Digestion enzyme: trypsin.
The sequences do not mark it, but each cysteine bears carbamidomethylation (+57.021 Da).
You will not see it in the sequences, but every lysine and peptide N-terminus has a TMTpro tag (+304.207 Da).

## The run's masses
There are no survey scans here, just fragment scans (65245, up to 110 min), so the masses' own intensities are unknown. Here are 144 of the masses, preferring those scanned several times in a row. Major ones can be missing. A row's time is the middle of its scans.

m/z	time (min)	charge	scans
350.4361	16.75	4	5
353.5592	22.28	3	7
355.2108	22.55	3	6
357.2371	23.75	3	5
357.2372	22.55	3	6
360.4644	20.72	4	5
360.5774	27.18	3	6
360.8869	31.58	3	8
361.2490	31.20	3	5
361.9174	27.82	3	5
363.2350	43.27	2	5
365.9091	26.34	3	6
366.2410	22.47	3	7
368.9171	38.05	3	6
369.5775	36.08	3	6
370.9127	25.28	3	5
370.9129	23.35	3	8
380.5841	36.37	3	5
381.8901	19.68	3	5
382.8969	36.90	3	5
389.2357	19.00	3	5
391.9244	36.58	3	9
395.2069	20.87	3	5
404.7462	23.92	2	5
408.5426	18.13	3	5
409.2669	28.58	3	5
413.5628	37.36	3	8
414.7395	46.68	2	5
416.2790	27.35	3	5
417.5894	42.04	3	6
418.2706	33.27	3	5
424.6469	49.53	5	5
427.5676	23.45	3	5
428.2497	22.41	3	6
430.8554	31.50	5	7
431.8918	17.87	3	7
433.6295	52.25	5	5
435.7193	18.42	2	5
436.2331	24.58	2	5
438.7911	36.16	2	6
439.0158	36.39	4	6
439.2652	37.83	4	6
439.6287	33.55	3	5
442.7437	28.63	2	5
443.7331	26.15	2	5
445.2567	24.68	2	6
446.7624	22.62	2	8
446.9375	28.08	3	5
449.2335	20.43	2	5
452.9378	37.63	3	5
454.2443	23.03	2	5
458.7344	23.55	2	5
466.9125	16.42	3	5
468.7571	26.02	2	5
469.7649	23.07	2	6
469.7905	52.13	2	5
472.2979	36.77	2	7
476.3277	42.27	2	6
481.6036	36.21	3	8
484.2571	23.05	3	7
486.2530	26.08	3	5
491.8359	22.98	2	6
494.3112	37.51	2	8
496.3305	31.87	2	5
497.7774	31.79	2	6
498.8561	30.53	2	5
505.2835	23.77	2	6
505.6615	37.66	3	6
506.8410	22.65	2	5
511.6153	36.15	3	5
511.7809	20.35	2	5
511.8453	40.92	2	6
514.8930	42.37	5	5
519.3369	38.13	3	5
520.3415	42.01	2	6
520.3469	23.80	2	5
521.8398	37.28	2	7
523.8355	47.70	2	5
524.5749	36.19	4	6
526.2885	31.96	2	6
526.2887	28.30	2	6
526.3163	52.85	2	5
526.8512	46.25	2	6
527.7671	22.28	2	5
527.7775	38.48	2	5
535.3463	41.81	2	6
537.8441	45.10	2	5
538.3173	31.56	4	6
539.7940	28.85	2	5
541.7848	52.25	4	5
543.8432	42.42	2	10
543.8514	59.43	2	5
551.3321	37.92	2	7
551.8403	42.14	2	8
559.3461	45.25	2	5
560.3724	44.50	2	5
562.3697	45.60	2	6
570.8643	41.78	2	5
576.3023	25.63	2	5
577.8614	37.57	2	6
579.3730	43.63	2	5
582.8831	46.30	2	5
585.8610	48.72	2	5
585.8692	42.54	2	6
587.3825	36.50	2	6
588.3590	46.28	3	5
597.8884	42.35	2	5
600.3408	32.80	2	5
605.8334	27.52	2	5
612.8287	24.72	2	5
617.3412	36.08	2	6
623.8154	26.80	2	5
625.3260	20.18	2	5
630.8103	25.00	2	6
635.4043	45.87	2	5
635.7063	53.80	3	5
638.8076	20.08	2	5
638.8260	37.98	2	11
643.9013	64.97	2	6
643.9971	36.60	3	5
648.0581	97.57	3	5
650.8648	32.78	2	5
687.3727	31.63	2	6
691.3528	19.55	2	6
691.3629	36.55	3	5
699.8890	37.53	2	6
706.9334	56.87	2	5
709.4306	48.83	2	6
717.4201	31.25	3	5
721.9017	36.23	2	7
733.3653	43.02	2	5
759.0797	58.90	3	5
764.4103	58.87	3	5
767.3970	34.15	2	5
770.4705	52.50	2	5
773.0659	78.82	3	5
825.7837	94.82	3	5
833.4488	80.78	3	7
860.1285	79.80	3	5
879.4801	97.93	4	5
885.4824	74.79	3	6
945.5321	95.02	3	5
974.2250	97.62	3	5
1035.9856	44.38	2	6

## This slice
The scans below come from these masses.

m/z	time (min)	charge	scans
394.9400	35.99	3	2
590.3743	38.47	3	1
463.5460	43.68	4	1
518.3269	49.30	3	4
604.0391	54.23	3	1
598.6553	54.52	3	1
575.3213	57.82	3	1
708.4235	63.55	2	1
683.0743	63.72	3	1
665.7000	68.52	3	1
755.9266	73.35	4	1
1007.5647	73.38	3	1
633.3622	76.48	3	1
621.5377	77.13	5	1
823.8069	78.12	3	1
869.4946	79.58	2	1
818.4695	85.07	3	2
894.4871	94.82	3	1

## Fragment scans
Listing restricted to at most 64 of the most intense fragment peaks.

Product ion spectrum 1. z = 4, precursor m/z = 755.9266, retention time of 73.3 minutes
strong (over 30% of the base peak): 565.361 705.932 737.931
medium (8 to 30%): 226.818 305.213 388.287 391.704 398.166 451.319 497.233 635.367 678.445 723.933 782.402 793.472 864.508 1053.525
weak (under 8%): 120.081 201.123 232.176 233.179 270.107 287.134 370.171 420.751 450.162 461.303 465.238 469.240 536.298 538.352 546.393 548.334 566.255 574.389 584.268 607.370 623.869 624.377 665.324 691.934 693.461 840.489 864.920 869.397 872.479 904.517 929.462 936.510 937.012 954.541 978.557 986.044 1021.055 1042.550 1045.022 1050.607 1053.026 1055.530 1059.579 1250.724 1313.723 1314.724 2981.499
Assigned peaks:
120.081 → imm(F)
270.107 → internal PGD
305.213 → whole tag
398.166 → internal PGDQ
451.319 → y_1
497.233 → internal PGDQV
536.298 → b_3
546.393 → internal LK
548.334 → y_2-NH3
565.361 → y_2
584.268 → internal PGDQVS
607.370 → a_4
635.367 → b_4
678.445 → y_3
693.461 → internal FLK
737.931 → b_8^2
782.402 → b_5
793.472 → y_4
840.489 → internal M[+15.9949]FLK
864.508 → y_5
872.479 → b_11^2
929.462 → b_6
936.510 → b_12^2
937.012 → b_12^2 isotope
978.557 → b_7-CH4SO
986.044 → b_13^2
1021.055 → b_14-NH3^2
1042.550 → b_7
1050.607 → y_7
Candidate: GSSVM[+15.9949]FLKPGDQVSVADLNK, probability 0.99

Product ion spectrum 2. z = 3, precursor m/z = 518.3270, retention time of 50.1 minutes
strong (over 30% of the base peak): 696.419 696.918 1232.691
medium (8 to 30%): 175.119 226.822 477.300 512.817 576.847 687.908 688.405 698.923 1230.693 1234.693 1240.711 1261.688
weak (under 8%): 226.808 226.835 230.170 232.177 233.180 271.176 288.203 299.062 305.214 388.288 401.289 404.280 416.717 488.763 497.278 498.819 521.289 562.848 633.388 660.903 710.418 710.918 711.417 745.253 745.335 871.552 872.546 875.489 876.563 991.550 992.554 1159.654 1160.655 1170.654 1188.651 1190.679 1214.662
Assigned peaks:
175.119 → y_1
271.176 → y_2-NH3
288.203 → y_2
305.214 → whole tag
401.289 → y_3
477.300 → b_3^2
512.817 → b_4^2
521.289 → b_2
576.847 → b_5^2
633.388 → b_6^2
Candidate: TDKAQLLR, probability 0.99

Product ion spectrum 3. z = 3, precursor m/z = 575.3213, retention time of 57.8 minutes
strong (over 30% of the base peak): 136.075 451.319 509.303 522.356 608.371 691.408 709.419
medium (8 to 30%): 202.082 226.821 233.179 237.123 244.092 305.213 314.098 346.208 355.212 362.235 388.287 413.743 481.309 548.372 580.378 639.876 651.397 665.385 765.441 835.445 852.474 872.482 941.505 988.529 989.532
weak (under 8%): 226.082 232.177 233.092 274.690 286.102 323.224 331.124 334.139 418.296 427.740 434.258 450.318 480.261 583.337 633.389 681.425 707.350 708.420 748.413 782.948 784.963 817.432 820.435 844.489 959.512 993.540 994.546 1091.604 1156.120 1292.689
Assigned peaks:
136.075 → imm(Y)
202.082 → internal SN
226.082 → internal NE-H2O
244.092 → internal NE
305.213 → whole tag
331.124 → internal SNE
362.235 → b_1
451.319 → y_1
481.309 → a_2
509.303 → b_2
522.356 → y_2
580.378 → a_3
608.371 → b_3
633.389 → y_3-H2O
651.397 → y_3
681.425 → a_4
691.408 → b_4-H2O
709.419 → b_4
748.413 → y_4-NH3
765.441 → y_4
835.445 → y_5-NH3
844.489 → a_5
852.474 → y_5
872.482 → b_5
941.505 → b_6-H2O
959.512 → b_6
Candidate: GFVTYSNEAK, probability 0.99

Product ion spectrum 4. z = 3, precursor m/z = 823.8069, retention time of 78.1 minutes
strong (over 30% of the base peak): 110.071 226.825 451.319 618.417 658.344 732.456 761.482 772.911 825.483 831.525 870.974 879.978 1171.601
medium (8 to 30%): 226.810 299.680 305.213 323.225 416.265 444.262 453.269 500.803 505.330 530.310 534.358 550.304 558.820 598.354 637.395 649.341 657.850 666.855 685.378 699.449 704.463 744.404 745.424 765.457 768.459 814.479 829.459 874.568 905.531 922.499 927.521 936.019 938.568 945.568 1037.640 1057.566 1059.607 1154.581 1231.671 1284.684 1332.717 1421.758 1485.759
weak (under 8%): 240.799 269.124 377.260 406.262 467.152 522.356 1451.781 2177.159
Assigned peaks:
299.680 → y_2^2
305.213 → whole tag
406.262 → b_1
451.319 → y_1
505.330 → b_2
534.358 → y_2-CH4SO
598.354 → y_2
618.417 → b_3
704.463 → a_4
732.456 → b_4
761.482 → y_5-CH4SO
768.459 → y_4
825.483 → y_5
831.525 → b_5
874.568 → y_6-CH4SO
938.568 → y_6
945.568 → b_6
1037.640 → y_7
1059.607 → b_7
1231.671 → b_9
1332.717 → b_10
Candidate: TVINVNNGDTVVLGGLM[+15.9949]K picked at isotope +1, probability 0.99

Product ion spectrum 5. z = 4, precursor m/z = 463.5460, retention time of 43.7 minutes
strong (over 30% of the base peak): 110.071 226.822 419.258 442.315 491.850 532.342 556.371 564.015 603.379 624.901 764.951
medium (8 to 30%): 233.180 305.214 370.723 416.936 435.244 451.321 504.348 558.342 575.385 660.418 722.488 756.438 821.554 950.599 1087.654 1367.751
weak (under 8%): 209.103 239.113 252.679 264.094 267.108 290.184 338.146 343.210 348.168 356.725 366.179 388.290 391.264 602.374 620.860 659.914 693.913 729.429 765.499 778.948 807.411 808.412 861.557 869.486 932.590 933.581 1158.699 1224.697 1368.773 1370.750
Assigned peaks:
110.071 → imm(H)
209.103 → internal AH
239.113 → internal HQ[+0.9840]-CO
267.108 → internal HQ[+0.9840]
305.214 → whole tag
338.146 → internal AHQ[+0.9840]
366.179 → internal HQ[+0.9840]V
370.723 → b_4^2
391.264 → a_1
416.936 → y_5^3
419.258 → b_1
435.244 → b_5^2
442.315 → y_2^2
451.321 → y_1
491.850 → y_3^2
504.348 → a_2
532.342 → b_2
556.371 → y_4^2
575.385 → a_3
603.379 → b_3
624.901 → y_5^2
660.418 → y_6^2
869.486 → b_5
Candidate: NIAHQ[+0.9840]VKK, probability 0.99

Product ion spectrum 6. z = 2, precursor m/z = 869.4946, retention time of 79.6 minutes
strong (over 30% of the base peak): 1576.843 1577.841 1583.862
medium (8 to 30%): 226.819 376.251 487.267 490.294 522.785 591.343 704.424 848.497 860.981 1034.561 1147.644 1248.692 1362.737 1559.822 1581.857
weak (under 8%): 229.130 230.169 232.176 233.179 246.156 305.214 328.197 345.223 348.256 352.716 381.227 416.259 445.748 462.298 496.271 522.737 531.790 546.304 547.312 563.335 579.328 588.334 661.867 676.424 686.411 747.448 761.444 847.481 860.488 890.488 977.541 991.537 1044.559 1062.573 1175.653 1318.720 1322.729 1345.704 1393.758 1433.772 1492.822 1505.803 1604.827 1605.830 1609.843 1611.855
Assigned peaks:
229.130 → y_2-NH3
246.156 → y_2
305.214 → whole tag
328.197 → y_3-NH3
345.223 → y_3
348.256 → a_1
376.251 → b_1
416.259 → y_4
462.298 → a_2
490.294 → b_2
546.304 → y_5-NH3
563.335 → y_5
591.343 → b_3
686.411 → b_4-H2O
704.424 → b_4
747.448 → y_7
761.444 → b_5
848.497 → y_8
860.488 → p-H2O^2
860.981 → p-NH3^2
890.488 → b_6
977.541 → y_9
991.537 → b_7
1034.561 → y_10
1044.559 → b_8-H2O
1062.573 → b_8
1147.644 → y_11
1175.653 → b_9
1248.692 → y_12
1322.729 → b_10
1345.704 → y_13-NH3
1362.737 → y_13
1393.758 → b_11
1492.822 → b_12
Candidate: ANTLGETALFAVAR, probability 0.99

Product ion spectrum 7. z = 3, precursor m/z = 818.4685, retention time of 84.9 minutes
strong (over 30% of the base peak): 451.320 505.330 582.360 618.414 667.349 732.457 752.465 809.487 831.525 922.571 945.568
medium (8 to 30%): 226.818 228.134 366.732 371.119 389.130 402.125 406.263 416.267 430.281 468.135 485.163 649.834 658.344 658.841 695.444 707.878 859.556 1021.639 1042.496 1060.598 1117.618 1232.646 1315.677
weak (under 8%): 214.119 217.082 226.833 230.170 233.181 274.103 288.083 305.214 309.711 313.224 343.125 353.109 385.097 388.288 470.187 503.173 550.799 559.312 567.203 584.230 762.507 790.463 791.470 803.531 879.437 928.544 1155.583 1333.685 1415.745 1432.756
Assigned peaks:
214.119 → internal NV
217.082 → internal DT
228.134 → internal IN
274.103 → internal GDT
288.083 → internal N[+0.9840]GD
305.214 → whole tag
389.130 → internal N[+0.9840]GDT
402.125 → internal NN[+0.9840]GD
406.263 → b_1
451.320 → y_1
505.330 → b_2
582.360 → y_2
618.414 → b_3
695.444 → y_3
732.457 → b_4
752.465 → y_4
803.531 → a_5
809.487 → y_5
831.525 → b_5
922.571 → y_6
928.544 → b_6-NH3
945.568 → b_6
1021.639 → y_7
1060.598 → b_7
1117.618 → b_8
1232.646 → b_9
1315.677 → b_10-H2O
1333.685 → b_10
1415.745 → b_11-NH3
1432.756 → b_11
Candidate: TVINVNN[+0.9840]GDTVVLGGLMK, probability 0.98

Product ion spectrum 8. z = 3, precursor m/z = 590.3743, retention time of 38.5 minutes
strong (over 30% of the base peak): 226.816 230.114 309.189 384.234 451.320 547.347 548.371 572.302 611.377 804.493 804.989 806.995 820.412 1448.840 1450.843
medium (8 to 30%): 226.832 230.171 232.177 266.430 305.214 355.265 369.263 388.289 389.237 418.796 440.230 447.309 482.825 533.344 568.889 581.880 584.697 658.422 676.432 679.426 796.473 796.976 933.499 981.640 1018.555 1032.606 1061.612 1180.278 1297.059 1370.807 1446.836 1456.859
Assigned peaks:
305.214 → whole tag
369.263 → b_1^2
418.796 → b_2^2
451.320 → y_1
482.825 → b_3^2
547.347 → b_4^2
548.371 → y_2
584.697 → p-NH3^3
611.377 → b_5^2
658.422 → y_3-H2O
676.432 → y_3
1032.606 → y_6
Candidate: KVQEQPK, probability 0.99

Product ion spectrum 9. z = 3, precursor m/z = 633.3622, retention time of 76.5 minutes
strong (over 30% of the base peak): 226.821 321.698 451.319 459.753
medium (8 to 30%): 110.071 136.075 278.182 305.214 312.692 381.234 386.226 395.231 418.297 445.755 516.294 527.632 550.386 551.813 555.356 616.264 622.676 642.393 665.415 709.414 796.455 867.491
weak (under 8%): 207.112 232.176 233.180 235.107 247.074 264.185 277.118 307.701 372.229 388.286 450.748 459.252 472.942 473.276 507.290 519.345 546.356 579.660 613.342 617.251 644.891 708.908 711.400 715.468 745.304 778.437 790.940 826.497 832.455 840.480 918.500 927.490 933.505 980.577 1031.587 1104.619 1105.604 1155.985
Assigned peaks:
110.071 → imm(H)
207.112 → internal SF-CO
235.107 → internal SF
247.074 → internal MD
277.118 → internal FE
278.182 → b_2^2
305.214 → whole tag
312.692 → b_3-H2O^2
321.698 → b_3^2
386.226 → b_4-H2O^2
395.231 → b_4^2
418.297 → b_1
450.748 → b_5-H2O^2
451.319 → y_1
459.753 → b_5^2
507.290 → b_6-H2O^2
516.294 → b_6^2
550.386 → y_2
551.813 → b_7^2
555.356 → b_2
642.393 → b_3
665.415 → y_3
778.437 → y_4-H2O
796.455 → y_4
867.491 → y_5
918.500 → b_5
980.577 → y_6
1031.587 → b_6
Candidate: LHSFELAMDVK, probability 0.99

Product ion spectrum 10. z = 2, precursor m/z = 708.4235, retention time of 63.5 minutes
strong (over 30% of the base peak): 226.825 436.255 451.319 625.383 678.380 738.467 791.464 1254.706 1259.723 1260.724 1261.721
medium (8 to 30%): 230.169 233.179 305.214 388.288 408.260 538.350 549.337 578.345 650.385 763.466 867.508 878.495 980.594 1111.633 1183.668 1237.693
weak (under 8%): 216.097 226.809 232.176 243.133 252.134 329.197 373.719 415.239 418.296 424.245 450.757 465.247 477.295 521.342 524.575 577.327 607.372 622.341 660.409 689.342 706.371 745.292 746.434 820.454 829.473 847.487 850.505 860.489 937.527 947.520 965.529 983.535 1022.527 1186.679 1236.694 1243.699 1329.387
Assigned peaks:
243.133 → internal IE
305.214 → whole tag
408.260 → a_1
436.255 → b_1
451.319 → y_1
521.342 → a_2
538.350 → y_2
549.337 → b_2
607.372 → y_3-H2O
625.383 → y_3
650.385 → a_3
678.380 → b_3
738.467 → y_4
763.466 → a_4
791.464 → b_4
850.505 → a_5
860.489 → b_5-H2O
867.508 → y_5
878.495 → b_5
937.527 → a_6
947.520 → b_6-H2O
965.529 → b_6
980.594 → y_6
Candidate: MIEISSK, probability 0.99

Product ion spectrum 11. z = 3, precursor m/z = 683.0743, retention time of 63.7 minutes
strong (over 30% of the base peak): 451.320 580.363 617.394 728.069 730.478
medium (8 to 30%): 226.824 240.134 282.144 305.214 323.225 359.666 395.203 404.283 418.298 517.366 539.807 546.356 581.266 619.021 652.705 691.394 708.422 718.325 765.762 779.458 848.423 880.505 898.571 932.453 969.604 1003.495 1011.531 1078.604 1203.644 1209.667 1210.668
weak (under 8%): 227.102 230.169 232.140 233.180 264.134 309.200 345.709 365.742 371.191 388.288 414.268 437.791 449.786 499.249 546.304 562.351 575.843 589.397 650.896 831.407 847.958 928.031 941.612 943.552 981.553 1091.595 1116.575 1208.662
Assigned peaks:
240.134 → internal PAA
305.214 → whole tag
345.709 → y_3-H2O^2
371.191 → internal APTT
418.298 → b_1
451.320 → y_1
499.249 → internal PTTAQ
539.807 → y_7^2
546.356 → b_2
562.351 → y_2-H2O
580.363 → y_2
589.397 → a_3
617.394 → b_3
691.394 → y_3-NH3
708.422 → y_3
730.478 → b_4
779.458 → y_4
880.505 → y_5
898.571 → b_6
941.612 → a_7
969.604 → b_7
981.553 → y_6
1078.604 → y_7
1203.644 → y_9-NH3
Candidate: LQALPAAPTTAQEK, probability 0.99

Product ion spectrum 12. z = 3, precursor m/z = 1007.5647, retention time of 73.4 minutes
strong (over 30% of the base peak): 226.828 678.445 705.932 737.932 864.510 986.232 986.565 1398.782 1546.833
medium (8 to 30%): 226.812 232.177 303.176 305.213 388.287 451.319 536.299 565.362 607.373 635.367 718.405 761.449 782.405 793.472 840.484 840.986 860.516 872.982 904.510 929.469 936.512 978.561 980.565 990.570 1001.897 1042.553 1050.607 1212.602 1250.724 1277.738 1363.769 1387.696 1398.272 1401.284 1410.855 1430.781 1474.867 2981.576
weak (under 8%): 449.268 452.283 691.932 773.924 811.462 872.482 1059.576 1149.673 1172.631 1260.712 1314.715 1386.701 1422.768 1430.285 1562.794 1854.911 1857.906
The same neutral mass as scan 1, in a different charge state and at about the same time. Recurring here: that scan's b_11^2, b_12^2, y_1, y_2, y_3, y_4, y_5 and y_7.
Assigned peaks:
305.213 → whole tag
449.268 → b_2
451.319 → y_1
536.299 → b_3
565.362 → y_2
607.373 → a_4
635.367 → b_4
678.445 → y_3
718.405 → b_5-CH4SO
737.932 → b_8^2
773.924 → y_12^2
782.405 → b_5
793.472 → y_4
864.510 → y_5
872.482 → b_11^2
872.982 → b_11^2 isotope
929.469 → b_6
936.512 → b_12^2
978.561 → b_7-CH4SO
986.232 → p-CH4SO^3
986.565 → p-CH4SO^3 isotope
1001.897 → p-NH3^3
1042.553 → b_7
1050.607 → y_7
1149.673 → y_8
1260.712 → y_9-NH3
1277.738 → y_9
1410.855 → b_8-CH4SO
1474.867 → b_8
1546.833 → y_12
Candidate: GSSVM[+15.9949]FLKPGDQVSVADLNK, probability 0.99

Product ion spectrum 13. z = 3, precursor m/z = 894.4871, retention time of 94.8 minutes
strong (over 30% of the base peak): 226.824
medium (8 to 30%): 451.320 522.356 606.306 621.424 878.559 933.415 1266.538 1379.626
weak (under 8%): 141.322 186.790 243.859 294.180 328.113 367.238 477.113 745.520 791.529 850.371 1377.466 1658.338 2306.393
Assigned peaks:
328.113 → internal DPN[+0.9840]
451.320 → y_1
522.356 → y_2
606.306 → b_3
621.424 → y_3
791.529 → y_5
878.559 → y_6
933.415 → b_6
1266.538 → b_9
1379.626 → b_10
Candidate: EGDPN[+0.9840]DFADIPTLLSGLVAK, probability 0.85; something else, probability 0.15

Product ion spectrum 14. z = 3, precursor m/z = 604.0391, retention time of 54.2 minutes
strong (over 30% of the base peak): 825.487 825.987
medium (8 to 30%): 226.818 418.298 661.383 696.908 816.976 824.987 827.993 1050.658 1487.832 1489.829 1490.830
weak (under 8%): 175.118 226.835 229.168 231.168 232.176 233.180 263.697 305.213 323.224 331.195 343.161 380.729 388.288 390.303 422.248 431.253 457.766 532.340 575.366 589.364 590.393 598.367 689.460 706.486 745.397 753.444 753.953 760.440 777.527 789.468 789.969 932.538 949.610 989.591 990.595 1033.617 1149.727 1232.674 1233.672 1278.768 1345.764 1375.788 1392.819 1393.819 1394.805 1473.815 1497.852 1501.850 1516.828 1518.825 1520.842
Assigned peaks:
175.118 → y_1
305.213 → whole tag
343.161 → internal NEV
390.303 → a_1
418.298 → b_1
532.340 → b_2
575.366 → y_8^2
590.393 → y_2-NH3
598.367 → p-NH3^3
661.383 → b_3
689.460 → y_3-NH3
696.908 → y_10^2
706.486 → y_3
777.527 → y_4
932.538 → b_6
949.610 → y_6
1050.658 → y_7
1149.727 → y_8
1278.768 → y_9
1375.788 → y_10-NH3
1392.819 → y_10
1393.819 → y_10 isotope
Candidate: INEVTATAVKR, probability 0.99

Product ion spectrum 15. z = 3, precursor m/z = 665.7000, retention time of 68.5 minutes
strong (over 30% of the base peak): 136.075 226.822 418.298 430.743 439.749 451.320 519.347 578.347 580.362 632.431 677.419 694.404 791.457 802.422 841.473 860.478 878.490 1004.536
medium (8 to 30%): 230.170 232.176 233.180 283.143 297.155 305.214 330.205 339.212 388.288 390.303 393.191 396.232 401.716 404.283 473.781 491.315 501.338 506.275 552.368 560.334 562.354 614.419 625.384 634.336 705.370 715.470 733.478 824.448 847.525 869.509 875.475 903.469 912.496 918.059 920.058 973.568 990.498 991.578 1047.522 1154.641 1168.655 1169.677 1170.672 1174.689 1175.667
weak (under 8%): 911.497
Assigned peaks:
297.155 → internal PAQ
305.214 → whole tag
390.303 → a_1
393.191 → y_3
401.716 → y_7^2
418.298 → b_1
501.338 → b_2-H2O
506.275 → y_4
519.347 → b_2
614.419 → b_3-H2O
632.431 → b_3
634.336 → y_5
705.370 → y_6
715.470 → b_4-H2O
733.478 → b_4
802.422 → y_7
847.525 → b_5
903.469 → y_8
990.498 → y_9
1047.522 → y_10
1175.667 → b_9-H2O
Candidate: ITITNTGSTPAQLMSR, probability 0.99
Probably co-isolated: VSSVNSIYFNEK (3+, m/z 665.71): y_1 451.320, b_2 491.315, b_3 578.347, y_2 580.362, b_4 677.419, y_3 694.404, b_5 791.457, y_4 841.473, b_6 878.490, b_7 991.578, y_5 1004.536, b_8 1154.641

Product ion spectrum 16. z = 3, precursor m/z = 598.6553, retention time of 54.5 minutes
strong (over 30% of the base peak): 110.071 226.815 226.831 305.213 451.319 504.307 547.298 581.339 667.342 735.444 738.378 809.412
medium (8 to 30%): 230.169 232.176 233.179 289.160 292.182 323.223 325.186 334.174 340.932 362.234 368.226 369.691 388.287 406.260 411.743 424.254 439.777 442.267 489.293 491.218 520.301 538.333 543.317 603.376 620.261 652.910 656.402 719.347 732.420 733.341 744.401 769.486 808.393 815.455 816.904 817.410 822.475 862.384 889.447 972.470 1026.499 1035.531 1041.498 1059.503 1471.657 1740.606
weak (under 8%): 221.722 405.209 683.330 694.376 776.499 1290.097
Assigned peaks:
110.071 → imm(H)
305.213 → whole tag
362.234 → b_1
368.226 → y_3^2
411.743 → y_4^2
451.319 → y_1
667.342 → b_4
735.444 → y_3
738.378 → b_5
809.412 → b_6
822.475 → y_4
972.470 → b_7
1041.498 → b_8-H2O
1059.503 → b_8
Candidate: GSSMAAYSHFK, probability 0.99

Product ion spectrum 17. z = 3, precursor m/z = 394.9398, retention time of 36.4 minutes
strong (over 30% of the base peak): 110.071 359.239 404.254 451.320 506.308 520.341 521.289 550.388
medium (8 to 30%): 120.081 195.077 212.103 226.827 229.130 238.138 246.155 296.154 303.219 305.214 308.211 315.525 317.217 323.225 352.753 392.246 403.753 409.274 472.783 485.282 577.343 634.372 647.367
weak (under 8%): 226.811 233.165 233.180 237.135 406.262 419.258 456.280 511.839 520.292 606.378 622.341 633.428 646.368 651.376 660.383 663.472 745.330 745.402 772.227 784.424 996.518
Assigned peaks: no ion series assigned
Candidate: none found

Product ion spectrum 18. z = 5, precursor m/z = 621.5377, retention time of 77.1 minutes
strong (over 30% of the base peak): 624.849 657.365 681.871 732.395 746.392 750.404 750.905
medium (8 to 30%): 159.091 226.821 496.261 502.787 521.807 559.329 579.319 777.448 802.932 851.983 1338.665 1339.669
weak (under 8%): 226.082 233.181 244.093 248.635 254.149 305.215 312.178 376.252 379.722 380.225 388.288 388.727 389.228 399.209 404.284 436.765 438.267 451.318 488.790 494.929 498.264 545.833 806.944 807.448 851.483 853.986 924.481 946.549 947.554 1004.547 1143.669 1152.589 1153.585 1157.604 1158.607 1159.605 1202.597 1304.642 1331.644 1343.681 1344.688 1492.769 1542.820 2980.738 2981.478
Assigned peaks:
159.091 → imm(W)
226.082 → internal NE-H2O
244.093 → internal NE
248.635 → y_4^2
305.215 → whole tag
312.178 → y_2
399.209 → y_3
404.284 → b_1
438.267 → b_5^2
496.261 → y_4
502.787 → b_6^2
521.807 → y_6^2
559.329 → b_7^2
579.319 → y_7^2
624.849 → b_8^2
657.365 → y_9^2
681.871 → b_9^2
746.392 → b_10^2
750.404 → y_10^2
750.905 → y_10^2 isotope
802.932 → b_11^2
806.944 → y_11^2
807.448 → y_11^2 isotope
924.481 → b_13^2
Candidate: VLSRDEIMNEIWGVDKNPSHR, probability 0.99

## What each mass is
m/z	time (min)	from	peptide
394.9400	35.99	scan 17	no label
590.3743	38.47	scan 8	KVQEQPK
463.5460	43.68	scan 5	NIAHQ[+0.9840]VKK
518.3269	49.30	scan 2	TDKAQLLR
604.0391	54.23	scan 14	INEVTATAVKR
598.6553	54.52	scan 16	GSSMAAYSHFK
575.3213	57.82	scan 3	GFVTYSNEAK
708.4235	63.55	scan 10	MIEISSK
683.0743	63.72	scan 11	LQALPAAPTTAQEK
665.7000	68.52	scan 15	ITITNTGSTPAQLMSR
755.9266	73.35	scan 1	GSSVM[+15.9949]FLKPGDQVSVADLNK
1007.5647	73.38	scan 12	GSSVM[+15.9949]FLKPGDQVSVADLNK
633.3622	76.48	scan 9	LHSFELAMDVK
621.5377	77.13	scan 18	VLSRDEIMNEIWGVDKNPSHR
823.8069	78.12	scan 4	TVINVNNGDTVVLGGLM[+15.9949]K picked at isotope +1
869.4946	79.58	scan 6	ANTLGETALFAVAR
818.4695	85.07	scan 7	TVINVNN[+0.9840]GDTVVLGGLMK
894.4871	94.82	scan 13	EGDPN[+0.9840]DFADIPTLLSGLVAK